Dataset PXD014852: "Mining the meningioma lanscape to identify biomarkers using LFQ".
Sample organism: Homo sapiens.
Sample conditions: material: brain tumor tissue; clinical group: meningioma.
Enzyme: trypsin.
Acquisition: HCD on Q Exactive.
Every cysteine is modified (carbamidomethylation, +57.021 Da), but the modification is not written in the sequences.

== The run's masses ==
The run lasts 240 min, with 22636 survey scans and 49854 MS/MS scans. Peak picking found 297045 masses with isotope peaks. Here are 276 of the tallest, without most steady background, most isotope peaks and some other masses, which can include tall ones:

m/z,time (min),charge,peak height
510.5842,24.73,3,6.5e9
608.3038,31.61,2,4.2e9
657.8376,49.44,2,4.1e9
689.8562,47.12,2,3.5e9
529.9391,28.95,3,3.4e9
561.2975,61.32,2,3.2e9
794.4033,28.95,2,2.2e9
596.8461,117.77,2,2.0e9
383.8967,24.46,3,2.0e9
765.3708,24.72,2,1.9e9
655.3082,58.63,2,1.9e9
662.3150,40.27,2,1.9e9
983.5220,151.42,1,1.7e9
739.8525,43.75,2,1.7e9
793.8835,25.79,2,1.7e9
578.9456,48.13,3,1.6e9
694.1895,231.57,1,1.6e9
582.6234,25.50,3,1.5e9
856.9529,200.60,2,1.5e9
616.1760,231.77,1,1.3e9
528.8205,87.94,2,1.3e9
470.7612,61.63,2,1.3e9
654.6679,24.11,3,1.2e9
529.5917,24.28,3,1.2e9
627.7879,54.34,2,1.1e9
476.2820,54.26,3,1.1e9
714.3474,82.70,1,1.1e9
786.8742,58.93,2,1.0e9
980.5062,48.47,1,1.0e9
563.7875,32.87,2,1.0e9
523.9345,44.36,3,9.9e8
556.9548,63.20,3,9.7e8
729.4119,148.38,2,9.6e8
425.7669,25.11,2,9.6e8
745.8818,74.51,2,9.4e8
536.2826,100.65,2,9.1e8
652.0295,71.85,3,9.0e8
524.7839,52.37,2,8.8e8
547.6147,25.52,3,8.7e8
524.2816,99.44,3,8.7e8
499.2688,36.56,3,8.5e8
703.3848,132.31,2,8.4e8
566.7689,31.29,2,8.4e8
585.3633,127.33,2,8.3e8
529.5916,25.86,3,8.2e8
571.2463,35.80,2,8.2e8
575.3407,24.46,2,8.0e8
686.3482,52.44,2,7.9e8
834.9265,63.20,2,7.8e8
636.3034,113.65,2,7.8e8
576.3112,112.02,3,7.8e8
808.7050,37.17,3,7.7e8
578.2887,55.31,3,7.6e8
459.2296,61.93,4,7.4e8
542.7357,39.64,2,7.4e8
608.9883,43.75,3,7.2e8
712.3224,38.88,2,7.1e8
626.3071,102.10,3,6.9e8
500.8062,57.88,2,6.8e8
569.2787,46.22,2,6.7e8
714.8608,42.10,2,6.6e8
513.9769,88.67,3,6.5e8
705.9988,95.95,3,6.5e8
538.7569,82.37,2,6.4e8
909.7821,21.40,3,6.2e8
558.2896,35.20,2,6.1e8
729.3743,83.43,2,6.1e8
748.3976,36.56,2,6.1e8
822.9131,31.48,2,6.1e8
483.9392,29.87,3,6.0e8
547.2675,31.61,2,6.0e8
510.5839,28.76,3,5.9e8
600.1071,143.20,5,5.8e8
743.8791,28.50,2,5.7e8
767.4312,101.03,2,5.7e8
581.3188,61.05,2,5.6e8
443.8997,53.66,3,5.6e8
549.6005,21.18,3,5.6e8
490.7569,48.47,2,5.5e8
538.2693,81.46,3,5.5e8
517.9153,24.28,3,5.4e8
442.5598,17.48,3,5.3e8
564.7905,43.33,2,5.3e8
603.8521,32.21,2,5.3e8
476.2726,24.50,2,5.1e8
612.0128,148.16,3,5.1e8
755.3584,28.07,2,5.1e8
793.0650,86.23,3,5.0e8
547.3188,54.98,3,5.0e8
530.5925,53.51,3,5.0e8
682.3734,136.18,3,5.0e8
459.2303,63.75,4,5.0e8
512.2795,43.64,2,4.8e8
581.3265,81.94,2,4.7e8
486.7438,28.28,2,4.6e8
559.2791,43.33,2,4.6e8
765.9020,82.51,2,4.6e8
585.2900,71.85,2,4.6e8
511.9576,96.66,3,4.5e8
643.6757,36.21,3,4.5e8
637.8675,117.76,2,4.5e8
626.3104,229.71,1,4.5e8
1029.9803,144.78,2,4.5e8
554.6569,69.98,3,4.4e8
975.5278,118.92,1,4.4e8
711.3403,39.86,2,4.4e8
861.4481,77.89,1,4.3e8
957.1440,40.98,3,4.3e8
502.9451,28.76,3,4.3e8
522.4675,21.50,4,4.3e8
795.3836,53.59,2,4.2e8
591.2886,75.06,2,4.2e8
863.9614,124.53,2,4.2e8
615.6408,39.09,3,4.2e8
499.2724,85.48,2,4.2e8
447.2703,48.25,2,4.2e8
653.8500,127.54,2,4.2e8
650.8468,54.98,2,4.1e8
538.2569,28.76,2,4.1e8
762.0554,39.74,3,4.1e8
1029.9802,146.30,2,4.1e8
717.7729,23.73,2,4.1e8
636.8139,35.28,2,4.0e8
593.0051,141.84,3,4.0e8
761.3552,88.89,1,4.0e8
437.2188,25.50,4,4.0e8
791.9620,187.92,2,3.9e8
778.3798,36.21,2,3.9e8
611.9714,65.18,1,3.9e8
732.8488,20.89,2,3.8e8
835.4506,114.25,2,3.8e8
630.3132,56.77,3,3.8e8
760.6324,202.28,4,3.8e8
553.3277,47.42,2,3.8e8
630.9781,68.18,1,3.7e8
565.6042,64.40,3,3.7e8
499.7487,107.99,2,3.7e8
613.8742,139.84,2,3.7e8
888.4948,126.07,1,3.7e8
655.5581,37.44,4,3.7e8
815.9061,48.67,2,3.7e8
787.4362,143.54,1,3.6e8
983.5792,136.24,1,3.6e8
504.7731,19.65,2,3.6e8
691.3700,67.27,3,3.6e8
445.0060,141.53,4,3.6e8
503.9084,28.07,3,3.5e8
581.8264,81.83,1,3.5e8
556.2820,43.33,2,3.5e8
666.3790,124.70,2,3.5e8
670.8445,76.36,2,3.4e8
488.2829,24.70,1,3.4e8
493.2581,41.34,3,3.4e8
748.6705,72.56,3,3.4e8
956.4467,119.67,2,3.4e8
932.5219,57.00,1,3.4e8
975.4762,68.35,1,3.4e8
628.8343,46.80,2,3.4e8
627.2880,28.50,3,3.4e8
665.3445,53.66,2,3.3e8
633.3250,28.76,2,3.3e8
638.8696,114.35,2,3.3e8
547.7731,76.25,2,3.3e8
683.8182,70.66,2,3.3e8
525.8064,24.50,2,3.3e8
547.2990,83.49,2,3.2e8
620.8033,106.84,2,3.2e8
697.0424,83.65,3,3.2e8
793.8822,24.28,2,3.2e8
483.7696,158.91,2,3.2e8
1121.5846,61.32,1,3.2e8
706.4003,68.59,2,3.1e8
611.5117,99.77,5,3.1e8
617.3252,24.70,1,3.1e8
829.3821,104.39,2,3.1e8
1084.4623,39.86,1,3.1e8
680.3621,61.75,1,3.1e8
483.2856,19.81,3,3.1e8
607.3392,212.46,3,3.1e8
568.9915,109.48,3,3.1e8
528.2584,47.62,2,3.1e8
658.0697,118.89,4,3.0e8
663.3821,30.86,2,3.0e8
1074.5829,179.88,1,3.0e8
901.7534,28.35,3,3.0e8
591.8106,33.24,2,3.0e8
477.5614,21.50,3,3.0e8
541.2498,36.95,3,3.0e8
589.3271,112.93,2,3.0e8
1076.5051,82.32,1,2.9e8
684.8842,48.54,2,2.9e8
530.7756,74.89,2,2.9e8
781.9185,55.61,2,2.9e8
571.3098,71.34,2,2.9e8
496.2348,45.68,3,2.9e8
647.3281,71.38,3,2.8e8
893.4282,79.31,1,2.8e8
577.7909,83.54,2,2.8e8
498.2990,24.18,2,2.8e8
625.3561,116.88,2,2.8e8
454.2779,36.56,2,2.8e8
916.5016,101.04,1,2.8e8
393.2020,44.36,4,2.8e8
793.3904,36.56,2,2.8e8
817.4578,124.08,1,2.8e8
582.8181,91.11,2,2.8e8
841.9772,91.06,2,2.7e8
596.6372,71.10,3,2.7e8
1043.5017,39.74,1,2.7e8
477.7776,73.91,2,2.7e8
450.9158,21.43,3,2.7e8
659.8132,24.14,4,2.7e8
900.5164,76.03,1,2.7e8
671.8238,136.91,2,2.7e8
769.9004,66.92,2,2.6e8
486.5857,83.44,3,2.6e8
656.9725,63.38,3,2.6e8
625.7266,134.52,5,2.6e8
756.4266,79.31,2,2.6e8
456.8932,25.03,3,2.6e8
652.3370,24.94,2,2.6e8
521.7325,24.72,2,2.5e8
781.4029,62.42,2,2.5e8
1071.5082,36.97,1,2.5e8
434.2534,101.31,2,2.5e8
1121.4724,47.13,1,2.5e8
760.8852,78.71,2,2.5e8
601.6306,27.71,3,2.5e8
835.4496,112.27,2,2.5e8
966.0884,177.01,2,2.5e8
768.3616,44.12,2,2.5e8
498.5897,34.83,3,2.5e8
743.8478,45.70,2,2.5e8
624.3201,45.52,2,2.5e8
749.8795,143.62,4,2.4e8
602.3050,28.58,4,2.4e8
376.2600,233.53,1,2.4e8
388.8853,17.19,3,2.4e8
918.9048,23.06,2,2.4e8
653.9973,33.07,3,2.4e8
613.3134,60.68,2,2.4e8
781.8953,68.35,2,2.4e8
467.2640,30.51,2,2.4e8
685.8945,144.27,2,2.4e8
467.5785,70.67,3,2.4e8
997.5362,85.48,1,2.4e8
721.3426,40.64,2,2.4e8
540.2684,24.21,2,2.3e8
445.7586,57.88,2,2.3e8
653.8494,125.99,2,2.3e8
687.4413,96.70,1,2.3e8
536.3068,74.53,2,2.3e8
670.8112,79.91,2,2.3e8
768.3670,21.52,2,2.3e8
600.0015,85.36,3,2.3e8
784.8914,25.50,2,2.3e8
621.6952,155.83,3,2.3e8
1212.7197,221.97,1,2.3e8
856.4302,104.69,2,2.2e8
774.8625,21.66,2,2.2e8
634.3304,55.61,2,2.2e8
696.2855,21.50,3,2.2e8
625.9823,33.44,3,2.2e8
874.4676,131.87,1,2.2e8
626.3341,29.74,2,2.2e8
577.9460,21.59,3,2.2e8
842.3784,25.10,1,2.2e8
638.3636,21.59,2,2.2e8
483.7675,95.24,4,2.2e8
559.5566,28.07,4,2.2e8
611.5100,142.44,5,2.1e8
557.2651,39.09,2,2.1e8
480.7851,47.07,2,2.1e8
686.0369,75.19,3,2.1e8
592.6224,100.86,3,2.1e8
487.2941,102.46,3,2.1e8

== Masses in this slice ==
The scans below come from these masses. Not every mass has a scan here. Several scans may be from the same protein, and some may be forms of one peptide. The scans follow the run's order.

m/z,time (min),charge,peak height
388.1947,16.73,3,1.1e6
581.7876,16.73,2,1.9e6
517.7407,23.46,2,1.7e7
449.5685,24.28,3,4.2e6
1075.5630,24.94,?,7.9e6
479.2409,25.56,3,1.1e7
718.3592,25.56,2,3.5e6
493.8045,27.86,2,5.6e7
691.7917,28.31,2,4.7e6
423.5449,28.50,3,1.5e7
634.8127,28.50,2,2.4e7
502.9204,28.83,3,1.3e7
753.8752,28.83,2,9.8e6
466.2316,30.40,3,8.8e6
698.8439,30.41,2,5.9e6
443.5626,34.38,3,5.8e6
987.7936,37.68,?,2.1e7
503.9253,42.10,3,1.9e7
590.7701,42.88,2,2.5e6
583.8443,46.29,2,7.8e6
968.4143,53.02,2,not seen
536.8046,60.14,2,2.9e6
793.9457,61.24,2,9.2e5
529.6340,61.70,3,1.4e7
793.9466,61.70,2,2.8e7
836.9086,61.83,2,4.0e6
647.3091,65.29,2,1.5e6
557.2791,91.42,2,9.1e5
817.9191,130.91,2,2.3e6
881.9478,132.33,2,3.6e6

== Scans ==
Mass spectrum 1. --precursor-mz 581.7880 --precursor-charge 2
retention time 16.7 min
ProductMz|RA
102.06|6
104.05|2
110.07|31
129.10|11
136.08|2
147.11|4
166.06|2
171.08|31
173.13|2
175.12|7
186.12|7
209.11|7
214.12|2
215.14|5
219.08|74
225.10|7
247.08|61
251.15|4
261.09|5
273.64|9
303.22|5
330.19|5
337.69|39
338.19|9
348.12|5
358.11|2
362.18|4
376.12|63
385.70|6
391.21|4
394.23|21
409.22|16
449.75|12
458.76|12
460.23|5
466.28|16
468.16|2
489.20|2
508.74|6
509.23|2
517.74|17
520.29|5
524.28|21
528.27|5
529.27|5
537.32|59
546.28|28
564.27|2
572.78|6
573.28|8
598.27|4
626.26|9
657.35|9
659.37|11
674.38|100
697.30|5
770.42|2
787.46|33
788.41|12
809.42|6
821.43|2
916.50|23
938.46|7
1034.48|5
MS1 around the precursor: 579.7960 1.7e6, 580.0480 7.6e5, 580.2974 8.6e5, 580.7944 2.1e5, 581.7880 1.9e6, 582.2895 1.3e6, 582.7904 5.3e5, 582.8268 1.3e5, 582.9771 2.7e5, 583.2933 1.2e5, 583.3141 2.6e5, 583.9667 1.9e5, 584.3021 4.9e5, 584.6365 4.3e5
Explained peaks:
- y1, 147.11
- y2, 303.22
- y3, 466.28
- y4, 537.32
- y5, 674.38
- y5++, 337.69
- y6, 787.46
- y6++, 394.23
- y7, 916.50
- y7++, 458.76
- y8++, 524.28
- b2, 247.08
- b3, 376.12
- b4, 489.20
- b5, 626.26
- b6, 697.30
- b8++, 508.74
- y1-H2O, 129.10
- y4-NH3, 520.29
- y5-NH3, 657.35
- y7-H2O++, 449.75
- b3-H2O, 358.11
- a2, 219.08
- a3, 348.12
- a5, 598.27
- precursor-H2O++, 572.78
- precursor-NH3++, 573.28
- HA internal, 209.11
- IH internal, 251.15
- ME internal, 261.09
- AYR internal, 391.21
- HAYR internal, 528.27
- immonium E, 102.06
- immonium M, 104.05
- immonium H, 110.07
- immonium Y, 136.08
Interpretation: DMEIHAYRK
Conf.: 99%
Source protein: Prelamin-A/C (LMNA, P02545)

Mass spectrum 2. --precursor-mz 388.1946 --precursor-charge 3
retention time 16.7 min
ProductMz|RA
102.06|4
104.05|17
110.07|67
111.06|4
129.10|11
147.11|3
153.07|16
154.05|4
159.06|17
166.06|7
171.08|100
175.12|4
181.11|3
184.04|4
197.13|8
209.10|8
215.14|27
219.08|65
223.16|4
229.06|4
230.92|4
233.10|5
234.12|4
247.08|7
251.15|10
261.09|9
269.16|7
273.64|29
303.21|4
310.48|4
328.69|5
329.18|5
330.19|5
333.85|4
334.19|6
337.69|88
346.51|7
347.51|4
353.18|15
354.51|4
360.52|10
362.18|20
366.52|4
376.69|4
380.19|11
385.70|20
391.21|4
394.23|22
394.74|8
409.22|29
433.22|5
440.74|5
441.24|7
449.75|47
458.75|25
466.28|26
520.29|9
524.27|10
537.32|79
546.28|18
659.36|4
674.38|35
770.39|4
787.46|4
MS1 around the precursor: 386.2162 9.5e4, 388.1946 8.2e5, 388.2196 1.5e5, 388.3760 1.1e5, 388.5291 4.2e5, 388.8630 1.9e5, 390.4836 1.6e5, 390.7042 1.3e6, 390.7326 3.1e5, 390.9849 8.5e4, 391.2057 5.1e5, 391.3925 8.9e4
The same neutral mass as scan 1, in a different charge state and at about the same time. Recurring here: that scan's y3, y4, y5, y5++, y6, y6++, y7++ and y8++.
Explained peaks:
- y1, 147.11
- y2, 303.21
- y3, 466.28
- y4, 537.32
- y4++, 269.16
- y5, 674.38
- y5++, 337.69
- y6, 787.46
- y6++, 394.23
- y7++, 458.75
- y8++, 524.27
- b2, 247.08
- y1-H2O, 129.10
- y4-NH3, 520.29
- y5-NH3++, 329.18
- y7-H2O++, 449.75
- b2-H2O, 229.06
- a2, 219.08
- HA-CO internal, 181.11
- HA internal, 209.10
- IH-CO internal, 223.16
- ME-CO internal, 233.10
- IH internal, 251.15
- ME internal, 261.09
- EIH-H2O internal, 362.18
- EIH internal, 380.19
- AYR internal, 391.21
- immonium E, 102.06
- immonium M, 104.05
- immonium H, 110.07
Interpretation: DMEIHAYRK
Conf.: 99%
Source protein: Prelamin-A/C (LMNA, P02545)

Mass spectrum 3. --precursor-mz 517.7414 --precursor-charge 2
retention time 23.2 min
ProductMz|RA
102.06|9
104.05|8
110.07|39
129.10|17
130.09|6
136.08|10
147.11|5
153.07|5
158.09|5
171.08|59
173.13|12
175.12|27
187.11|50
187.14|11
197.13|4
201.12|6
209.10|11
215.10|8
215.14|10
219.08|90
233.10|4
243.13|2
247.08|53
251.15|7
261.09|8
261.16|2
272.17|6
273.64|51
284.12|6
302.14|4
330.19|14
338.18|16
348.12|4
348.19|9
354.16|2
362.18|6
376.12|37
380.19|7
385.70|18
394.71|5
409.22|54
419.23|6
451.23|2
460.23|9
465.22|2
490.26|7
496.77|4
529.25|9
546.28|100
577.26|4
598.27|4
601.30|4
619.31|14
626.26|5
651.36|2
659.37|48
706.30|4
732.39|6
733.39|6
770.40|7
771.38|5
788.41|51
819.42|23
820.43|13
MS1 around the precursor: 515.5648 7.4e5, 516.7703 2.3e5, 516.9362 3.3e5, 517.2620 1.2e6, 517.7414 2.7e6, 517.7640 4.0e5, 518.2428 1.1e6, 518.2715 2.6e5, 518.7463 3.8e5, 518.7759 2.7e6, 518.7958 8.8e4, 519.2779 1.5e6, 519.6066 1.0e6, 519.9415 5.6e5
Compared with scan 1, this peptide measures about 128.09 Da lighter. The peaks in common include scan 1's b2, b3 and b5. Moved by the same mass, divided by the ion's charge: scan 1's y2 to 175.12 (y1 here), y3 to 338.18 (y2 here), y4 to 409.22 (y3 here), y5 to 546.28 (y4 here), y5++ to 273.64 (y4++ here).
Explained peaks:
- y1, 175.12
- y2, 338.18
- y3, 409.22
- y4, 546.28
- y4++, 273.64
- y5, 659.37
- y5++, 330.19
- y6, 788.41
- y6++, 394.71
- y7++, 460.23
- b2, 247.08
- b3, 376.12
- b5, 626.26
- y1-NH3, 158.09
- y4-NH3, 529.25
- y6-H2O, 770.40
- y6-NH3, 771.38
- y6-H2O++, 385.70
- a2, 219.08
- a3, 348.12
- a5, 598.27
- HA internal, 209.10
- EI-CO internal, 215.14
- ME-CO internal, 233.10
- EI internal, 243.13
- IH internal, 251.15
- ME internal, 261.09
- EIH-H2O internal, 362.18
- EIH internal, 380.19
- EIHA internal, 451.23
- immonium E, 102.06
- immonium M, 104.05
- immonium H, 110.07
- immonium Y, 136.08
Interpretation: DMEIHAYR
Conf.: 99%
Source protein: Prelamin-A/C (LMNA, P02545)

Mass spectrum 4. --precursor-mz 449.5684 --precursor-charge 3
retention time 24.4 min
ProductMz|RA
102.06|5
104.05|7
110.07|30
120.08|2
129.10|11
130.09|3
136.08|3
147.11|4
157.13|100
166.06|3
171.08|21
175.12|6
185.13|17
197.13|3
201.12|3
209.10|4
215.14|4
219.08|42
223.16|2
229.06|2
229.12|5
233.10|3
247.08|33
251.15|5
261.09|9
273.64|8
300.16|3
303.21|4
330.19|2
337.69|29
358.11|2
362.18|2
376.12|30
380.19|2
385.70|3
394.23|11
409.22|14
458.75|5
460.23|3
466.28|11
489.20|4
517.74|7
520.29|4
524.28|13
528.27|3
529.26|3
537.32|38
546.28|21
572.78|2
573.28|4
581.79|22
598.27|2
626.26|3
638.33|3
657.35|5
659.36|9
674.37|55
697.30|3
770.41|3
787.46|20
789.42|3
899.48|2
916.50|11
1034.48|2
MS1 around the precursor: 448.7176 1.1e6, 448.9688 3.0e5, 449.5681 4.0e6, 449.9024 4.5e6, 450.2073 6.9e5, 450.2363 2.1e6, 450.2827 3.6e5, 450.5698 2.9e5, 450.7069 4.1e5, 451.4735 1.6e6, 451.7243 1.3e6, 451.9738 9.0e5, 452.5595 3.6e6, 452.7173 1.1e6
Compared with scan 2, the neutral mass is about 184.12 Da heavier. Shared peaks include that scan's y3, y4, y5, y5++, y6, y6++, y7++ and y8++.
Explained peaks:
- y1, 147.11
- y2, 303.21
- y3, 466.28
- y4, 537.32
- y5, 674.37
- y5++, 337.69
- y6, 787.46
- y6++, 394.23
- y7, 916.50
- y7++, 458.75
- y8++, 524.28
- y9++, 581.79
- y10++, 638.33
- b2, 185.13
- b3, 300.16
- y1-H2O, 129.10
- y1-NH3, 130.09
- y4-NH3, 520.29
- y5-NH3, 657.35
- y7-NH3, 899.48
- y9-H2O++, 572.78
- y9-NH3++, 573.28
- a2, 157.13
- LD-CO internal, 201.12
- HA internal, 209.10
- DM-CO internal, 219.08
- IH-CO internal, 223.16
- LD internal, 229.12
- ME-CO internal, 233.10
- DM internal, 247.08
- IH internal, 251.15
- ME internal, 261.09
- DME-H2O internal, 358.11
- EIH-H2O internal, 362.18
- DME internal, 376.12
- EIH internal, 380.19
- LDME internal, 489.20
- HAYR internal, 528.27
- immonium E, 102.06
- immonium M, 104.05
- immonium H, 110.07
- immonium Y, 136.08
Interpretation: ALDMEIHAYRK
Conf.: 99%
Source protein: Prelamin-A/C (LMNA, P02545)

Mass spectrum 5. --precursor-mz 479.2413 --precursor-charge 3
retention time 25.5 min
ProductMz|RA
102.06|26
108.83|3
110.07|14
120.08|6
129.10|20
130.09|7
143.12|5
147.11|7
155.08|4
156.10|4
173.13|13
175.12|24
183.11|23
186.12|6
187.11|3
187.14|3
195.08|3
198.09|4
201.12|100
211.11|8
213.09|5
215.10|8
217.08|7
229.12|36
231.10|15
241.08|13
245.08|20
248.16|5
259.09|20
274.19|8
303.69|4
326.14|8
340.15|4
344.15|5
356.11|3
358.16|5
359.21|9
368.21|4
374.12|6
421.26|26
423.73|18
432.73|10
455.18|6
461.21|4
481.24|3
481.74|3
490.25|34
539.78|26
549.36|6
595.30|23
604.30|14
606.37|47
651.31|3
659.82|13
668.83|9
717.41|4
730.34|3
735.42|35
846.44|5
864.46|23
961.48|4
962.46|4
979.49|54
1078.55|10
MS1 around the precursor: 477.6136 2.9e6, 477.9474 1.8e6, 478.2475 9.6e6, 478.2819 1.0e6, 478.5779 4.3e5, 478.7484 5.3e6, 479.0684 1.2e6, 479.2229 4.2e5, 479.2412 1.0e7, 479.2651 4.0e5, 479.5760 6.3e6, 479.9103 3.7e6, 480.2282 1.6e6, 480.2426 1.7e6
Explained peaks:
- y1, 175.12
- y2, 274.19
- y3, 421.26
- y4, 549.36
- y5, 606.37
- y5++, 303.69
- y6, 735.42
- y6++, 368.21
- y7, 864.46
- y7++, 432.73
- y8, 979.49
- y8++, 490.25
- y9, 1078.55
- y9++, 539.78
- y10++, 604.30
- y11++, 668.83
- b2, 229.12
- b3, 358.16
- y6-H2O, 717.41
- y6-H2O++, 359.21
- y7-H2O, 846.44
- y7-H2O++, 423.73
- y8-H2O, 961.48
- y8-NH3, 962.46
- y8-H2O++, 481.24
- y8-NH3++, 481.74
- y10-H2O++, 595.30
- y11-H2O++, 659.82
- b2-H2O, 211.11
- b3-H2O, 340.15
- a2, 201.12
- GK internal, 186.12
- VD-CO internal, 187.11
- VD internal, 215.10
- DE-CO internal, 217.08
- EE-CO internal, 231.10
- EE-H2O internal, 241.08
- DE internal, 245.08
- EE internal, 259.09
- EVD-H2O internal, 326.14
- EVD internal, 344.15
- DEE-H2O internal, 356.11
- DEE internal, 374.12
- immonium E, 102.06
- immonium F, 120.08
Interpretation: VEEVDEEGKFVR
Conf.: 99%
Source protein: Prelamin-A/C (LMNA, P02545)

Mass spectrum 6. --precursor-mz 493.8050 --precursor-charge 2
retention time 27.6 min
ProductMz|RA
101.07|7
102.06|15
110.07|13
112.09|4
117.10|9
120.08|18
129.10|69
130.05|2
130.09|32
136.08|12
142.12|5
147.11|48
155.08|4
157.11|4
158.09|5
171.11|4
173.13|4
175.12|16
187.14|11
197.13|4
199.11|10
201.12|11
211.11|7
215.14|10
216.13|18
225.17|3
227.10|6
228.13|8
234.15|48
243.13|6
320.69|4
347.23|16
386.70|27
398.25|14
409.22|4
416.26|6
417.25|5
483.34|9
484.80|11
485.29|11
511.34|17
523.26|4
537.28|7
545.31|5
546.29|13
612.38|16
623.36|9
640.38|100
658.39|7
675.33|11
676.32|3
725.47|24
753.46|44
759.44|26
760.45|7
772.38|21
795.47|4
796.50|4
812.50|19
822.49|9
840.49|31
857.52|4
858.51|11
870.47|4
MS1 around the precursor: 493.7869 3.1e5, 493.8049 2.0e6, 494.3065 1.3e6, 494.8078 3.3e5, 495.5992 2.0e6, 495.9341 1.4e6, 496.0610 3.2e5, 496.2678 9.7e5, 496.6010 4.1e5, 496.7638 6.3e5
Explained peaks:
- y1, 147.11
- y2, 234.15
- y3, 347.23
- b3, 398.25
- b4, 511.34
- b5, 640.38
- b5++, 320.69
- b6, 753.46
- b7, 840.49
- y1-H2O, 129.10
- y1-NH3, 130.09
- y2-H2O, 216.13
- b7-H2O, 822.49
- a4, 483.34
- a5, 612.38
- a6, 725.47
- a7, 812.50
- precursor-H2O++, 484.80
- precursor-NH3++, 485.29
- LS-CO internal, 173.13
- LS internal, 201.12
- LE-CO internal, 215.14
- LE internal, 243.13
- immonium Q, 101.07
- immonium E, 102.06
- immonium R-NH3, 112.09
Interpretation: RLQLELSK
Conf.: 99%
Source protein: Prelamin-A/C (LMNA, P02545)

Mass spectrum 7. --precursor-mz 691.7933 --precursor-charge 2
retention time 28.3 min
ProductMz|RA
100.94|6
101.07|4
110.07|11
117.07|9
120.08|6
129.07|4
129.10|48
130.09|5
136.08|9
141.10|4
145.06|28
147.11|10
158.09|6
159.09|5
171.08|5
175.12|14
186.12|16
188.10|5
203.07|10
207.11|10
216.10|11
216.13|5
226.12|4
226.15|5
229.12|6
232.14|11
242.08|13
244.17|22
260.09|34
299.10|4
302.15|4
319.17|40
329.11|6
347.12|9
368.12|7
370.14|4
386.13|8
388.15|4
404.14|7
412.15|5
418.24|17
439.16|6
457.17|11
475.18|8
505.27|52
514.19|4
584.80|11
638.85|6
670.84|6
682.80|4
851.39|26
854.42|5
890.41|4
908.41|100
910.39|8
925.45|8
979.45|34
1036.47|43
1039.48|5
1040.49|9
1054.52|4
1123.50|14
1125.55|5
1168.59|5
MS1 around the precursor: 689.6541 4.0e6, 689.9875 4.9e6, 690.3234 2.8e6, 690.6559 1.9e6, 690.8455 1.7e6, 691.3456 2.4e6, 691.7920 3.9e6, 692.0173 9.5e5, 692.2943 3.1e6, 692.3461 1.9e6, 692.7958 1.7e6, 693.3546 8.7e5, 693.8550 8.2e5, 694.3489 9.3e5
Explained peaks:
- y1, 175.12
- y2, 232.14
- y3, 319.17
- y4, 418.24
- y5, 505.27
- y7, 851.39
- y8, 908.41
- y9, 979.45
- y10, 1036.47
- y11, 1123.50
- b2, 145.06
- b3, 260.09
- b4, 347.12
- b5, 404.14
- b6, 475.18
- y1-NH3, 158.09
- y3-NH3, 302.15
- b3-H2O, 242.08
- b4-H2O, 329.11
- b5-H2O, 386.13
- b6-H2O, 457.17
- b7-H2O, 514.19
- a2, 117.07
- GA-CO internal, 101.07
- GA internal, 129.07
- DS internal, 203.07
- SGA internal, 216.10
- immonium W, 159.09
Interpretation: SGDSGAGCWSVSGR
Conf.: 99%
Source protein: Tripeptidyl-peptidase 1 (TPP1, O14773)

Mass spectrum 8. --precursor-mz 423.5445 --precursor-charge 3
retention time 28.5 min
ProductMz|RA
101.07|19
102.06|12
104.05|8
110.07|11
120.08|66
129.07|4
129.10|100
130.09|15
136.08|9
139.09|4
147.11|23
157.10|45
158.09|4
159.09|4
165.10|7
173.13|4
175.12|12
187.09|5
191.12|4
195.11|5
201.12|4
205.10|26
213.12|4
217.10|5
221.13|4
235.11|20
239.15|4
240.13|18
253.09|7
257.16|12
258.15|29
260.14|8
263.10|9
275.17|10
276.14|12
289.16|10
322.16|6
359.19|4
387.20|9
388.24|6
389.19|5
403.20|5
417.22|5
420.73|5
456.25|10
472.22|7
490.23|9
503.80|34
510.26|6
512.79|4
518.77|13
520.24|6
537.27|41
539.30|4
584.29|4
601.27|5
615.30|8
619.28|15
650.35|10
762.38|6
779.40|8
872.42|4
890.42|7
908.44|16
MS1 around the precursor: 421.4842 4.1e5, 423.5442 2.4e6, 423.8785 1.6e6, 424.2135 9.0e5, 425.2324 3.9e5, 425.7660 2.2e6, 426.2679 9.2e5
Explained peaks:
- y1, 147.11
- y2, 275.17
- y4, 537.27
- y5, 650.35
- y6, 779.40
- y7, 908.44
- y8++, 518.77
- y9++, 584.29
- b4, 490.23
- b5, 619.28
- y1-H2O, 129.10
- y1-NH3, 130.09
- y2-H2O, 257.16
- y2-NH3, 258.15
- y4-NH3, 520.24
- y6-NH3, 762.38
- y7-H2O, 890.42
- y8-NH3++, 510.26
- b4-H2O, 472.22
- b5-H2O, 601.27
- a2, 205.10
- DF-CO internal, 235.11
- MK internal, 260.14
- DF internal, 263.10
- FQ internal, 276.14
- MKE internal, 389.19
- immonium Q, 101.07
- immonium E, 102.06
- immonium M, 104.05
- immonium F, 120.08
Interpretation: TMKEELDFQK
Conf.: 99%
Source protein: Prelamin-A/C (LMNA, P02545)

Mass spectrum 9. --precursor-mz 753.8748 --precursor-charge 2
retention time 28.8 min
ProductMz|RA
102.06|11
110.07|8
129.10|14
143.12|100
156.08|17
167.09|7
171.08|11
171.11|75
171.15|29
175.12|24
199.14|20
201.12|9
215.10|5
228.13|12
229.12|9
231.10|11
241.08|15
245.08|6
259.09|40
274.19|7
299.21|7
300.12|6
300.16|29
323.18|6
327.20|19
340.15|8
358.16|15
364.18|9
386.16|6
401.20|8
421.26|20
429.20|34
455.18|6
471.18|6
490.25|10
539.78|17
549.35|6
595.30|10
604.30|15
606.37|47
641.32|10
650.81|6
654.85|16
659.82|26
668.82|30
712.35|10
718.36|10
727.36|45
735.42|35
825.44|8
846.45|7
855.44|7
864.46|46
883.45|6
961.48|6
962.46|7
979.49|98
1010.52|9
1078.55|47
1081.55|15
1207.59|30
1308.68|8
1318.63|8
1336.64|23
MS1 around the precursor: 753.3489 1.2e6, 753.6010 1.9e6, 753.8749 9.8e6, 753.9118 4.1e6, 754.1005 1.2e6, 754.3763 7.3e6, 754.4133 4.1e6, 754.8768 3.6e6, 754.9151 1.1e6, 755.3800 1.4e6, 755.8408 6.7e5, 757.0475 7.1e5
Against scan 5, this peptide measures about 71.03 Da heavier. Shared peaks include that scan's y6, y7, y8, y8++, y9, y9++, y10++ and y11++. Shifted by that mass: scan 5's b2 to 300.16 (b3 here), b3 to 429.20 (b4 here).
Explained peaks:
- y1, 175.12
- y2, 274.19
- y3, 421.26
- y4, 549.35
- y5, 606.37
- y6, 735.42
- y7, 864.46
- y8, 979.49
- y8++, 490.25
- y9, 1078.55
- y9++, 539.78
- y10, 1207.59
- y10++, 604.30
- y11, 1336.64
- y11++, 668.82
- y12++, 718.36
- b2, 171.11
- b3, 300.16
- b4, 429.20
- y7-H2O, 846.45
- y8-H2O, 961.48
- y8-NH3, 962.46
- y10-H2O++, 595.30
- y11-H2O, 1318.63
- y11-H2O++, 659.82
- a2, 143.12
- a4, 401.20
- VE-CO internal, 201.12
- VD internal, 215.10
- VE internal, 229.12
- EE-CO internal, 231.10
- EE-H2O internal, 241.08
- DE internal, 245.08
- EE internal, 259.09
- VEE-H2O internal, 340.15
- VEE internal, 358.16
- immonium E, 102.06
Interpretation: AVEEVDEEGKFVR
Conf.: 99%
Source protein: Prelamin-A/C (LMNA, P02545)

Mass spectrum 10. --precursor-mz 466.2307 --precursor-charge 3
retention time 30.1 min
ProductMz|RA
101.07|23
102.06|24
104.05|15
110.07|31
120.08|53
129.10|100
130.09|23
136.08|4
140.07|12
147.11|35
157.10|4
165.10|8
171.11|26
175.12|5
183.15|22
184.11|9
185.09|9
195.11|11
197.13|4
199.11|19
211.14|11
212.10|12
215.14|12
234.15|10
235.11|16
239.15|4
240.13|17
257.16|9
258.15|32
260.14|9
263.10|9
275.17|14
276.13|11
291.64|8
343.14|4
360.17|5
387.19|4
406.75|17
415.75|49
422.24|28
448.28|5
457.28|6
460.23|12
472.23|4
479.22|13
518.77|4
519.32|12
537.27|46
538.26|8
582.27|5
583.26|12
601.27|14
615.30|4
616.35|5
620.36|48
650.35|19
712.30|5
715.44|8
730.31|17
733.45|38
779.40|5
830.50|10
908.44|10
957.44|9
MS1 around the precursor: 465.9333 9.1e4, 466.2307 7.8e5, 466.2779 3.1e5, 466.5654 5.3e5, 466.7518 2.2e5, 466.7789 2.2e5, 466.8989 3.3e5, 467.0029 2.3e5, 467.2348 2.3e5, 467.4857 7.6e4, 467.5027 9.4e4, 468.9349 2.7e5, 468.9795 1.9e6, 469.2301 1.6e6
Relative to scan 8, the neutral mass is about 128.06 Da heavier. The peaks in common include that scan's y1, y2, y4, y5, y6, y7 and y8++.
Explained peaks:
- y1, 147.11
- y2, 275.17
- y3, 422.24
- y4, 537.27
- y5, 650.35
- y6, 779.40
- y7, 908.44
- y8++, 518.77
- y1-H2O, 129.10
- y1-NH3, 130.09
- y2-H2O, 257.16
- y2-NH3, 258.15
- b2-H2O, 212.10
- b3-H2O, 343.14
- b4-NH3, 472.23
- b5-NH3, 601.27
- b6-NH3, 730.31
- b8-H2O, 957.44
- b8-H2O++, 479.22
- a1, 101.07
- precursor-H2O+++, 460.23
- immonium E, 102.06
- immonium M, 104.05
- immonium F, 120.08
Interpretation: QTMKEELDFQK
Conf.: 99%
Source protein: Prelamin-A/C (LMNA, P02545)

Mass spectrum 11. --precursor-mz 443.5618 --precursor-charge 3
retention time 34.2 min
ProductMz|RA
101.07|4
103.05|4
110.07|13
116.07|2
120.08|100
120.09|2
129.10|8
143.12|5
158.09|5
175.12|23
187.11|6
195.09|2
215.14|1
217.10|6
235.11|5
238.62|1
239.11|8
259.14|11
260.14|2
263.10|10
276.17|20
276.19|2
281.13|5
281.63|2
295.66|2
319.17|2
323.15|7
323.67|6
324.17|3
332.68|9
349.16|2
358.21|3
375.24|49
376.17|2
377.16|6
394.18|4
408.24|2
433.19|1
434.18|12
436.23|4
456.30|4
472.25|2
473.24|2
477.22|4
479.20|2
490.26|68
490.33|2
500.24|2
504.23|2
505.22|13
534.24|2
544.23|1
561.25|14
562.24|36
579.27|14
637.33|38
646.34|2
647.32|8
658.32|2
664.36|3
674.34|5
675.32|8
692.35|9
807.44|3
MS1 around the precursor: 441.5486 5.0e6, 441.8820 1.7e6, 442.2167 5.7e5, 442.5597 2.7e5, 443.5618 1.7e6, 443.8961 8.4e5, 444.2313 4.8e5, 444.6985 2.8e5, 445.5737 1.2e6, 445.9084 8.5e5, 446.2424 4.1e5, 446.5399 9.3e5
Explained peaks:
- y1, 175.12
- y2, 276.17
- y3, 375.24
- y4, 490.26
- y5, 637.33
- y5++, 319.17
- y7, 807.44
- b3, 394.18
- b6, 579.27
- b7, 692.35
- y1-NH3, 158.09
- y2-NH3, 259.14
- y3-NH3, 358.21
- y4-H2O, 472.25
- y4-NH3, 473.24
- b2-H2O, 239.11
- b3-H2O, 376.17
- b3-NH3, 377.16
- b4-H2O, 433.19
- b4-NH3, 434.18
- b4-H2O++, 217.10
- b5-H2O, 504.23
- b5-NH3, 505.22
- b6-H2O, 561.25
- b6-NH3, 562.24
- b6-H2O++, 281.13
- b6-NH3++, 281.63
- b7-H2O, 674.34
- b7-NH3, 675.32
- a1, 101.07
- HG internal, 195.09
- FD-CO internal, 235.11
- FD internal, 263.10
- QHG internal, 323.15
- immonium H, 110.07
- immonium F, 120.08
Interpretation: QQHGAGLFDVTR
Conf.: 99%
Source protein: Tripeptidyl-peptidase 1 (TPP1, O14773)

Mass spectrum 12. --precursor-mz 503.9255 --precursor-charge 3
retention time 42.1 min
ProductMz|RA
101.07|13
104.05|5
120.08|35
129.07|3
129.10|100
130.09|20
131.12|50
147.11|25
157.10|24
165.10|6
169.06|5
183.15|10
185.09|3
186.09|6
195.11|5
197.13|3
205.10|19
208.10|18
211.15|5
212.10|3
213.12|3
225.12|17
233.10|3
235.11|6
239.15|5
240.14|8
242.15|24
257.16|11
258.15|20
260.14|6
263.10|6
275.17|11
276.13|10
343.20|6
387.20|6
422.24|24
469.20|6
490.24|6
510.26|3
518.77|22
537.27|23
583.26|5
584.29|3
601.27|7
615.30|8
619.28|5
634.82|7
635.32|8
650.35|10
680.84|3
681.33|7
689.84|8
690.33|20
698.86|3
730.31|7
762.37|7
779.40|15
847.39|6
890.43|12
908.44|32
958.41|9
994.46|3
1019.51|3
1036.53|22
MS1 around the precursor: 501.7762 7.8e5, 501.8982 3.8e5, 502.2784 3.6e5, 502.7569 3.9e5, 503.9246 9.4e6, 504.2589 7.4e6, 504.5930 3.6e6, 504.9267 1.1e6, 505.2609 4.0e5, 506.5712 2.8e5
Compared with scan 10, this peptide measures about 113.08 Da heavier. The peaks in common include that scan's y1, y2, y3, y4, y5, y6, y7 and y8++.
Explained peaks:
- y1, 147.11
- y2, 275.17
- y3, 422.24
- y4, 537.27
- y5, 650.35
- y6, 779.40
- y7, 908.44
- y8, 1036.53
- y8++, 518.77
- y9++, 584.29
- y10++, 634.82
- b2, 242.15
- b3, 343.20
- y1-H2O, 129.10
- y1-NH3, 130.09
- y2-H2O, 257.16
- y2-NH3, 258.15
- y6-NH3, 762.37
- y7-H2O, 890.43
- y8-NH3, 1019.51
- y8-NH3++, 510.26
- y11-H2O++, 689.84
- y11-NH3++, 690.33
- b2-NH3, 225.12
- TM-CO internal, 205.10
- TM internal, 233.10
- DF-CO internal, 235.11
- MK internal, 260.14
- DF internal, 263.10
- FQ internal, 276.13
- TMKE internal, 490.24
- immonium Q, 101.07
- immonium M, 104.05
- immonium F, 120.08
- y10++ M+1, 635.32
Interpretation: LQTMKEELDFQK
Conf.: 99%
Source protein: Prelamin-A/C (LMNA, P02545)

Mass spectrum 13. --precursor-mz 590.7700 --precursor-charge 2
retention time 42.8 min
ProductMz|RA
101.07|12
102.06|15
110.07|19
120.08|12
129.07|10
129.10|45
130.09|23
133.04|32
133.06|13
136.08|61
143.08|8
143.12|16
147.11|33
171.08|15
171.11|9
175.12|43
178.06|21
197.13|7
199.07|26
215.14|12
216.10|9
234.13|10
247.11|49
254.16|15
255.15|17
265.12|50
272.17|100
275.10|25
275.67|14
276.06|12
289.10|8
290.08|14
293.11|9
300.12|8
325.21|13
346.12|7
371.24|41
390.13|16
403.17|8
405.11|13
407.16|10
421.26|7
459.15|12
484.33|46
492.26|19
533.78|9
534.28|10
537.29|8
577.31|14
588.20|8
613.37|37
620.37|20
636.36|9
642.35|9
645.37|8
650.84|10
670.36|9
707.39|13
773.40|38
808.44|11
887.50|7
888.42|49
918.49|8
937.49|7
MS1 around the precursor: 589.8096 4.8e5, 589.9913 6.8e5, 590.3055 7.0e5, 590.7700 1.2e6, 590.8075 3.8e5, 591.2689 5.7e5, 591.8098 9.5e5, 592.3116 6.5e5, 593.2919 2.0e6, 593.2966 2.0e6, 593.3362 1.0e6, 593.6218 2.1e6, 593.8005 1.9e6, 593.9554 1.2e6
Explained peaks:
- y1, 175.12
- y2, 272.17
- y3, 371.24
- y4, 484.33
- y5, 613.37
- y6, 773.40
- y7, 888.42
- b2, 293.11
- y2-H2O, 254.16
- y2-NH3, 255.15
- b2-H2O, 275.10
- b3-H2O, 390.13
- a1, 102.06
- a2, 265.12
- VP internal, 197.13
- DC internal, 276.06
- CE internal, 290.08
- CEL internal, 403.17
- DCE internal, 405.11
- immonium C(cam), 133.04
- immonium Y, 136.08
Interpretation: EYDCELVPR
Conf.: 99%
Source protein: Protein RCC2 (RCC2, Q9P258)

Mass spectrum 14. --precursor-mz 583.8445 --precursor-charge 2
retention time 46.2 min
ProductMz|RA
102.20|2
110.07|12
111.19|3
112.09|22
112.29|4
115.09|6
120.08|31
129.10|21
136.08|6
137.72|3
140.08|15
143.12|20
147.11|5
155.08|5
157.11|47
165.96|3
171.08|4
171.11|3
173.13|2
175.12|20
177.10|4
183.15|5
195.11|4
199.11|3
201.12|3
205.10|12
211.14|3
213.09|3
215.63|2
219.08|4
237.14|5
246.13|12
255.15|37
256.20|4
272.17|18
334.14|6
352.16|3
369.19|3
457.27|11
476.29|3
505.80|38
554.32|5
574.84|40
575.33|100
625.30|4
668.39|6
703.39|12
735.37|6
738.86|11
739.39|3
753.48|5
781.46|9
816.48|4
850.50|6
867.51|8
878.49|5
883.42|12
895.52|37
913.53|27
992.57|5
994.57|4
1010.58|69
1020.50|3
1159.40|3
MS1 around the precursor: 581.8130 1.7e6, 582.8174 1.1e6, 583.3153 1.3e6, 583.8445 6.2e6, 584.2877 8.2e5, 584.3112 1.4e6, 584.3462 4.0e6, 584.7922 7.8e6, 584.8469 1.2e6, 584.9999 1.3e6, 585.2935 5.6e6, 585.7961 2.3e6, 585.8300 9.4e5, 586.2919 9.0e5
Explained peaks:
- y1, 175.12
- y2, 272.17
- y6, 703.39
- y7, 816.48
- y8, 913.53
- y8++, 457.27
- y9, 1010.58
- y9++, 505.80
- b6, 668.39
- b8, 895.52
- b9, 992.57
- y1-H2O, 157.11
- y2-NH3, 255.15
- y3-NH3, 369.19
- b2-NH3, 237.14
- b8-NH3, 878.49
- precursor-H2O++, 574.84
- precursor-NH3++, 575.33
- LG-CO internal, 143.12
- LG internal, 171.11
- GF-CO internal, 177.10
- PL-CO internal, 183.15
- PP internal, 195.11
- GF internal, 205.10
- PL internal, 211.14
- immonium R-NH3, 112.09
- immonium F, 120.08
Interpretation: RPPLGFLNPR
Conf.: 99%
Source protein: Tripeptidyl-peptidase 1 (TPP1, O14773)

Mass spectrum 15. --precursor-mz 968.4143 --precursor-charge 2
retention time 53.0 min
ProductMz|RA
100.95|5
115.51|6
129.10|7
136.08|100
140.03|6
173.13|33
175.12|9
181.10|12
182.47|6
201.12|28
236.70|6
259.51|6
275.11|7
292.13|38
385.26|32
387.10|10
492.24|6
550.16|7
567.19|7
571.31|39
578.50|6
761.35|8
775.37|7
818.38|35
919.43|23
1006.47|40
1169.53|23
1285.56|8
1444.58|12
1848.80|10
Explained peaks:
- y1, 175.12
- y3, 385.26
- y6, 761.35
- y7, 818.38
- y8, 919.43
- y9, 1006.47
- y10, 1169.53
- y12, 1444.58
- y15, 1848.80
- b2, 201.12
- b4, 492.24
- a2, 173.13
- YQ internal, 292.13
- immonium Y, 136.08
Interpretation: SLYQCDYSTGSCEPIR
Conf.: 99%
Source protein: Integrin alpha-M (ITGAM, P11215)

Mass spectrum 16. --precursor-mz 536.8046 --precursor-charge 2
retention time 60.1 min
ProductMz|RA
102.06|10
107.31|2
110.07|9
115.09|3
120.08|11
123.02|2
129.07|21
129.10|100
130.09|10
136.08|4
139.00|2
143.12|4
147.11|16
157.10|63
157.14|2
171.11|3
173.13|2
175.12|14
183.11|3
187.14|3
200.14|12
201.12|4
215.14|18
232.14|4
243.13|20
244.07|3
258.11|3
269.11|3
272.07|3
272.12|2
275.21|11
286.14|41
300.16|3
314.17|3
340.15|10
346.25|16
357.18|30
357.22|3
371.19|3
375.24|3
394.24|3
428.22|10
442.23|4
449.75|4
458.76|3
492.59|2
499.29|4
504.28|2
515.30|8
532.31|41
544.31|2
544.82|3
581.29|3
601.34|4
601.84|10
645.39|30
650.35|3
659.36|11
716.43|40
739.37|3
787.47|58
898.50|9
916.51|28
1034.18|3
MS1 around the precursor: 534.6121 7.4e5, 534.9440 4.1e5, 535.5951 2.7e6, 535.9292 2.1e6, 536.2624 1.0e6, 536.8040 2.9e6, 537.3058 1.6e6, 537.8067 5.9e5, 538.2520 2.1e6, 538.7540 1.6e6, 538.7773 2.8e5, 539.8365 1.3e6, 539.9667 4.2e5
Explained peaks:
- y1, 147.11
- y2, 275.21
- y3, 346.25
- y5, 532.31
- y6, 645.39
- y7, 716.43
- y8, 787.47
- y8++, 394.24
- y9, 916.51
- y9++, 458.76
- b1, 157.10
- b2, 286.14
- b3, 357.18
- b4, 428.22
- y1-NH3, 130.09
- y9-H2O, 898.50
- y9-H2O++, 449.75
- a1, 129.10
- LG-CO internal, 143.12
- LG internal, 171.11
- AK internal, 200.14
- GEA internal, 258.11
- EAA internal, 272.12
- LGE internal, 300.16
- ALGE internal, 371.19
- immonium E, 102.06
Interpretation: (carb)-LEAALGEAKK
Conf.: 85%
Source protein: Prelamin-A/C (LMNA, P02545)

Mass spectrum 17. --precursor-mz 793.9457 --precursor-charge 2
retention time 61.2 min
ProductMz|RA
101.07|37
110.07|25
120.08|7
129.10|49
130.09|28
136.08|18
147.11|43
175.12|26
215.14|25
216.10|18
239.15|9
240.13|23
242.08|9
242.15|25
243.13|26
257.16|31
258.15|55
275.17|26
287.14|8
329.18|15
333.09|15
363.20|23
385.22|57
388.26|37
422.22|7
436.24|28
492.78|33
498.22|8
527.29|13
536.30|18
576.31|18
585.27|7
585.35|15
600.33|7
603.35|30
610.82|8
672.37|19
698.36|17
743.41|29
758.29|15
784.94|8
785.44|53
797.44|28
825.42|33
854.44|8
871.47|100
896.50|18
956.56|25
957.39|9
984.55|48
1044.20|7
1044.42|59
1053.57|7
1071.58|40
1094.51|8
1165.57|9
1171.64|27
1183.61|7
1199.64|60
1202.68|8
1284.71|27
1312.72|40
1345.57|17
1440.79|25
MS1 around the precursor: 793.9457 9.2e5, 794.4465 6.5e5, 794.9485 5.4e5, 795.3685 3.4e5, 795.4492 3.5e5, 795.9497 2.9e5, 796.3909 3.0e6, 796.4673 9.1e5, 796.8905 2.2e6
Explained peaks:
- y1, 147.11
- y2, 275.17
- y3, 388.26
- y5, 603.35
- y11, 1202.68
- b3, 385.22
- b6, 672.37
- b7, 743.41
- b8, 871.47
- b8++, 436.24
- b9, 984.55
- b9++, 492.78
- b10, 1071.58
- b10++, 536.30
- b11, 1199.64
- b11++, 600.33
- b12, 1312.72
- b13, 1440.79
- y1-H2O, 129.10
- y1-NH3, 130.09
- y2-H2O, 257.16
- y2-NH3, 258.15
- b7-H2O++, 363.20
- b8-NH3, 854.44
- b10-H2O, 1053.57
- b10-H2O++, 527.29
- a9, 956.56
- a11, 1171.64
- precursor-H2O++, 784.94
- precursor-NH3++, 785.44
- SQ internal, 216.10
- QL internal, 242.15
- SAQ internal, 287.14
- QLS internal, 329.18
- immonium Q, 101.07
Interpretation: RIDSLSAQLSQLQK
Conf.: 99%
Source protein: Prelamin-A/C (LMNA, P02545)

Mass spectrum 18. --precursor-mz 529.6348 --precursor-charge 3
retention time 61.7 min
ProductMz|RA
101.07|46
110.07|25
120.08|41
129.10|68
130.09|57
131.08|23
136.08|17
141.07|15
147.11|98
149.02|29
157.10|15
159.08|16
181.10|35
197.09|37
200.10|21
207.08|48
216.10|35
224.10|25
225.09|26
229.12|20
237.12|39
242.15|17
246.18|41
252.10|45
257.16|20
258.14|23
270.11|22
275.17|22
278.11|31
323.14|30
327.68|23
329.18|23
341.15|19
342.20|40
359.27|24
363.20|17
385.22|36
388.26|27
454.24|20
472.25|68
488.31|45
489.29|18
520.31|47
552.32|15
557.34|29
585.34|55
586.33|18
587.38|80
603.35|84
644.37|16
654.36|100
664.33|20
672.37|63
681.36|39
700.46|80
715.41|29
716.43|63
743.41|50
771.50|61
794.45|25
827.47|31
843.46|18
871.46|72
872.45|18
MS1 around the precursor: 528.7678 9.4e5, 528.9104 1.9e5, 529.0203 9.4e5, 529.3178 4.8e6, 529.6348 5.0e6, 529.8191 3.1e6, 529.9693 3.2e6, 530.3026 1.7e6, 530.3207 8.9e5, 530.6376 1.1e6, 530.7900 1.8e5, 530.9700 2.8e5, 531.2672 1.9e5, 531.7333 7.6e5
Same neutral mass as scan 17, in a different charge state and at about the same time. The peaks in common include that scan's b3, b6, b7, b8, y1, y2, y3 and y5.
Explained peaks:
- y1, 147.11
- y2, 275.17
- y3, 388.26
- y5, 603.35
- y6, 716.43
- b3, 385.22
- b4, 472.25
- b5, 585.34
- b6, 672.37
- b7, 743.41
- b8, 871.46
- y1-H2O, 129.10
- y1-NH3, 130.09
- y2-H2O, 257.16
- y2-NH3, 258.14
- y7-NH3, 827.47
- b4-H2O, 454.24
- b6-H2O, 654.36
- b6-H2O++, 327.68
- b7-H2O++, 363.20
- a5, 557.34
- a6, 644.37
- a7, 715.41
- QLS internal, 329.18
- immonium Q, 101.07
Interpretation: RIDSLSAQLSQLQK
Conf.: 99%
Source protein: Prelamin-A/C (LMNA, P02545)

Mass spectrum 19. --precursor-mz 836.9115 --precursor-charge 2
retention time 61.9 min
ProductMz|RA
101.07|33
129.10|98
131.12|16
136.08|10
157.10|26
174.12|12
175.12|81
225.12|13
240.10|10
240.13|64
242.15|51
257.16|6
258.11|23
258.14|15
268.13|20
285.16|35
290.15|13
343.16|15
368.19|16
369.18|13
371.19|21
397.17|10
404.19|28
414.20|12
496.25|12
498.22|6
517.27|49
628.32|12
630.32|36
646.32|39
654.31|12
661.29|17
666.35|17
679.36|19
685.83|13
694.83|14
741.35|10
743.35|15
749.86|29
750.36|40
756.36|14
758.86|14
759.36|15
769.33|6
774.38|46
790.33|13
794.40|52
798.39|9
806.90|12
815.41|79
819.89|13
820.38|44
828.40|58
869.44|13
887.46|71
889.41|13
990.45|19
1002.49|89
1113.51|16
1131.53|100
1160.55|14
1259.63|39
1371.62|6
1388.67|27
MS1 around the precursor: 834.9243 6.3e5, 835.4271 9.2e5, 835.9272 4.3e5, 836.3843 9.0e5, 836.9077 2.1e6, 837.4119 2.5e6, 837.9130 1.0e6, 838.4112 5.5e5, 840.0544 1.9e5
Explained peaks:
- y1, 175.12
- y2, 290.15
- y3, 404.19
- y4, 517.27
- y5, 646.32
- y6, 774.38
- y7, 887.46
- y8, 1002.49
- y9, 1131.53
- y10, 1259.63
- y10++, 630.32
- y11, 1388.67
- y11++, 694.83
- y12++, 758.86
- b1, 157.10
- b2, 285.16
- b3, 414.20
- b12++, 749.86
- y6-H2O, 756.36
- y7-H2O, 869.44
- y9-H2O, 1113.51
- y11-H2O++, 685.83
- y12-NH3++, 750.36
- b2-NH3, 268.13
- b3-NH3, 397.17
- b5-NH3, 654.31
- b6-NH3, 769.33
- b12-NH3++, 741.35
- a1, 129.10
- a2, 257.16
- precursor-NH3++, 828.40
- QE-H2O internal, 240.10
- EK-H2O internal, 240.13
- LQ internal, 242.15
- QE internal, 258.11
- EK internal, 258.14
- LND internal, 343.16
- LQE internal, 371.19
- immonium Q, 101.07
- y12++ M+1, 759.36
Interpretation: (carb)-LQEKEDLQELNDR
Conf.: 90%
Source protein: Prelamin-A/C (LMNA, P02545)

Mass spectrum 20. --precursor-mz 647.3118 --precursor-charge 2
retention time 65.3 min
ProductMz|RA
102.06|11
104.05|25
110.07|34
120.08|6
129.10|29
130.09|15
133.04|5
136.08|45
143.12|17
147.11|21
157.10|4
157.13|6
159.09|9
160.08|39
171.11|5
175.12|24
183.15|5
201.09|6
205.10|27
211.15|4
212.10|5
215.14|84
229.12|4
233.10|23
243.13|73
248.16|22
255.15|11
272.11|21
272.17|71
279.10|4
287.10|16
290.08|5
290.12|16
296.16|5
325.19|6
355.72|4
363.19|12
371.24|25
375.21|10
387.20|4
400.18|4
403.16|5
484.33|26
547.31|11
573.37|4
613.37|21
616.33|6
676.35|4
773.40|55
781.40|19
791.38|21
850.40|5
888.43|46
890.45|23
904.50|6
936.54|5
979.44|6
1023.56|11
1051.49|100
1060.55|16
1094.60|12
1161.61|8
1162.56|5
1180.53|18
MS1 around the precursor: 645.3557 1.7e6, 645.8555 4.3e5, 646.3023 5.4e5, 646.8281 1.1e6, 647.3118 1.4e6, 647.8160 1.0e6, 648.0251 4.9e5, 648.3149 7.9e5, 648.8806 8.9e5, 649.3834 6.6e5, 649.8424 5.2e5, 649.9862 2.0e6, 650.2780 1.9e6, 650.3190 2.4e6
Compared with scan 13, the neutral mass is about 113.08 Da heavier. The peaks in common include that scan's y1, y2, y3, y4, y5, y6 and y7.
Explained peaks:
- y1, 175.12
- y2, 272.17
- y3, 371.24
- y4, 484.33
- y5, 613.37
- y6, 773.40
- y6++, 387.20
- y7, 888.43
- y8, 1051.49
- y9, 1180.53
- b2, 243.13
- y2-NH3, 255.15
- a2, 215.14
- YD internal, 279.10
- CE internal, 290.08
- CEL internal, 403.16
- immonium E, 102.06
- immonium C(cam), 133.04
- immonium Y, 136.08
Interpretation: IEYDCELVPR
Conf.: 99%
Source protein: Protein RCC2 (RCC2, Q9P258)
Apparently also in the isolation window: NPLVWVHASPEHVVVTR [z=3] - b2 212.10, b3 325.19, y5 573.37, y9 1023.56, y10 1094.60

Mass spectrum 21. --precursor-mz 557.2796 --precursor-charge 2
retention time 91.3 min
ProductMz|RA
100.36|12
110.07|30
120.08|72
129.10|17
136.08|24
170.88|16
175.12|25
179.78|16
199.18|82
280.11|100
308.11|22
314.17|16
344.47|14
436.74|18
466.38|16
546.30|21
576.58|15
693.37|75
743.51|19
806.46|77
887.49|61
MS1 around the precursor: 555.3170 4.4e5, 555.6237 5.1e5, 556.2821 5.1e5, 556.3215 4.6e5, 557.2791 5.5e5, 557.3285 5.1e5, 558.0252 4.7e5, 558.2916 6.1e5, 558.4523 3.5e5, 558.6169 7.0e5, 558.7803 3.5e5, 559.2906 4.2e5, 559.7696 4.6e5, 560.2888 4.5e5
Explained peaks:
- y1, 175.12
- y5, 546.30
- y6, 693.37
- y7, 806.46
- b2, 308.11
- a2, 280.11
- immonium F, 120.08
Interpretation: CFLFGSNLR
Conf.: 99%
Source protein: Integrin alpha-M (ITGAM, P11215)

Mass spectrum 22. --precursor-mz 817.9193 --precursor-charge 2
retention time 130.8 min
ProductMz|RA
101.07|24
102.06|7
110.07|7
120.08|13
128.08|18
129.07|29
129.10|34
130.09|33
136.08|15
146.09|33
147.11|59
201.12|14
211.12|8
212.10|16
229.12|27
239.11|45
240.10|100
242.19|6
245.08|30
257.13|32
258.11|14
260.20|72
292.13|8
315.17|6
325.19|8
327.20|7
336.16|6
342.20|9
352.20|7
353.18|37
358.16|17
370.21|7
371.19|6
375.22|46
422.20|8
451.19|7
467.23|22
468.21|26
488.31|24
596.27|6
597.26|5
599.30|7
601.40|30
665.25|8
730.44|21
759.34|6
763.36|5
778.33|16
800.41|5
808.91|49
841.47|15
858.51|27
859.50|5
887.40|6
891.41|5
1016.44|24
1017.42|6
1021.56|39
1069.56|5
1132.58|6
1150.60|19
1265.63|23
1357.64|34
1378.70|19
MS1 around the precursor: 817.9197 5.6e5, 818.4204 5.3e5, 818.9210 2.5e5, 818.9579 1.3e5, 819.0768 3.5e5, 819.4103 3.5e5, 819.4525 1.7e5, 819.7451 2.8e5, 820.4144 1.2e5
Explained peaks:
- y1, 147.11
- y2, 260.20
- y3, 375.22
- y4, 488.31
- y5, 601.40
- y6, 730.44
- y8, 1021.56
- y9, 1150.60
- y10, 1265.63
- y11, 1378.70
- b2, 257.13
- b3, 370.21
- y1-H2O, 129.10
- y1-NH3, 130.09
- y2-H2O, 242.19
- y7-NH3, 841.47
- y9-H2O, 1132.58
- b2-H2O, 239.11
- b2-NH3, 240.10
- b3-H2O, 352.20
- b3-NH3, 353.18
- b4-H2O, 467.23
- b4-NH3, 468.21
- b5-H2O, 596.27
- b5-NH3, 597.26
- b6-H2O, 759.34
- b7-H2O, 887.40
- b8-H2O, 1016.44
- b8-NH3, 1017.42
- b11-H2O, 1357.64
- a1, 101.07
- precursor-H2O++, 808.91
- LD-CO internal, 201.12
- LD internal, 229.12
- DE internal, 245.08
- QE internal, 258.11
- YQ internal, 292.13
- LLD internal, 342.20
- LDE internal, 358.16
- QEL internal, 371.19
- immonium E, 102.06
- immonium Y, 136.08
Interpretation: QQLDEYQELLDIK
Conf.: 99%
Source protein: Prelamin-A/C (LMNA, P02545)

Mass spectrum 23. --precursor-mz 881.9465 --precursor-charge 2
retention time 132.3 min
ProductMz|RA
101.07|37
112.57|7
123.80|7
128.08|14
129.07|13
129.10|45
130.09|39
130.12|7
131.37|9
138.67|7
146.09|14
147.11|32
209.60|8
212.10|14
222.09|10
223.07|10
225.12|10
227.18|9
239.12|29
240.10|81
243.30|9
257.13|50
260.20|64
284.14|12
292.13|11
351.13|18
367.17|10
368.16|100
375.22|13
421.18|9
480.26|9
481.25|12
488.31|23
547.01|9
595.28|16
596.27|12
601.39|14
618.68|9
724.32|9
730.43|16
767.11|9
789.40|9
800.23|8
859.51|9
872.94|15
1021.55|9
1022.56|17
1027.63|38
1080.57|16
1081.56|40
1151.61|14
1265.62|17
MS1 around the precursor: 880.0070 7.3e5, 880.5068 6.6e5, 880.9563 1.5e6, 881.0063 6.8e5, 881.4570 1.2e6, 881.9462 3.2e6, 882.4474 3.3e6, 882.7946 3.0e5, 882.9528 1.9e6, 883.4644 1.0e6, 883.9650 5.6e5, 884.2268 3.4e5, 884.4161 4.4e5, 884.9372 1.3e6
Relative to scan 22, this peptide measures about 128.05 Da heavier. Shared peaks include that scan's y1, y2, y3, y4, y5, y6, y8 and y10.
Explained peaks:
- y1, 147.11
- y2, 260.20
- y3, 375.22
- y4, 488.31
- y5, 601.39
- y6, 730.43
- y8, 1021.55
- y10, 1265.62
- b2, 257.13
- y1-H2O, 129.10
- y1-NH3, 130.09
- b2-H2O, 239.12
- b2-NH3, 240.10
- b3-H2O, 367.17
- b3-NH3, 368.16
- b4-H2O, 480.26
- b5-H2O, 595.28
- b5-NH3, 596.27
- b6-H2O, 724.32
- a1, 101.07
- precursor-H2O++, 872.94
- LL internal, 227.18
- YQ internal, 292.13
Interpretation: QQQLDEYQELLDIK
Conf.: 99%
Source protein: Prelamin-A/C (LMNA, P02545)

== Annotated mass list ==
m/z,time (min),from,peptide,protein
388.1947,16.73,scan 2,DMEIHAYRK,LMNA
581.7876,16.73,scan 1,DMEIHAYRK,LMNA
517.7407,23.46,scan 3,DMEIHAYR,LMNA
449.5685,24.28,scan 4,ALDMEIHAYRK,LMNA
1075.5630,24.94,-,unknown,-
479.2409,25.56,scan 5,VEEVDEEGKFVR,LMNA
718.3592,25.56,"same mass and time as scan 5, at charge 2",VEEVDEEGKFVR,LMNA
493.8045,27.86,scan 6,RLQLELSK,LMNA
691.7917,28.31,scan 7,SGDSGAGCWSVSGR,TPP1
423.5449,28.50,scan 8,TMKEELDFQK,LMNA
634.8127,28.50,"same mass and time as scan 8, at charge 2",TMKEELDFQK,LMNA
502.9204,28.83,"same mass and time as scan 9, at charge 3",AVEEVDEEGKFVR,LMNA
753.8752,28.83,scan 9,AVEEVDEEGKFVR,LMNA
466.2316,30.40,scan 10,QTMKEELDFQK,LMNA
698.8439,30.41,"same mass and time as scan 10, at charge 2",QTMKEELDFQK,LMNA
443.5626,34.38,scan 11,QQHGAGLFDVTR,TPP1
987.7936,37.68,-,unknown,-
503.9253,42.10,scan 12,LQTMKEELDFQK,LMNA
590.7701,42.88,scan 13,EYDCELVPR,RCC2
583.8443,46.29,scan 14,RPPLGFLNPR,TPP1
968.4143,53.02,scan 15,SLYQCDYSTGSCEPIR,ITGAM
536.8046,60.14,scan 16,(carb)-LEAALGEAKK,LMNA
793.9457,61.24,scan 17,RIDSLSAQLSQLQK,LMNA
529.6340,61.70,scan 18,RIDSLSAQLSQLQK,LMNA
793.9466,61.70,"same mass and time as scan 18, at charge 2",RIDSLSAQLSQLQK,LMNA
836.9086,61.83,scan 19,(carb)-LQEKEDLQELNDR,LMNA
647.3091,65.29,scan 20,IEYDCELVPR,RCC2
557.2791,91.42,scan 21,CFLFGSNLR,ITGAM
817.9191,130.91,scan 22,QQLDEYQELLDIK,LMNA
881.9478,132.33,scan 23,QQQLDEYQELLDIK,LMNA

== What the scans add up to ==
- Scans 1, 2, 3, 4, 5, 6, 8, 9, 10, 12, 16, 17, 18, 19, 22 and 23: 14 peptides of Prelamin-A/C (LMNA, P02545). These scans cover residues 29-41, 101-108, 172-181, 197-208, 298-311, 353-366, 368-378 and 441-453 of its 664 residues.
- Scans 7, 11 and 14: 3 peptides of Tripeptidyl-peptidase 1 (TPP1, O14773). These scans cover residues 358-371, 497-506 and 509-520 of its 563 residues.
- Scans 13 and 20: 2 peptides of Protein RCC2 (RCC2, Q9P258). These scans cover residues 301-310 of its 522 residues.
- Scans 15 and 21: 2 peptides of Integrin alpha-M (ITGAM, P11215). These scans cover residues 62-77 and 123-131 of its 1152 residues.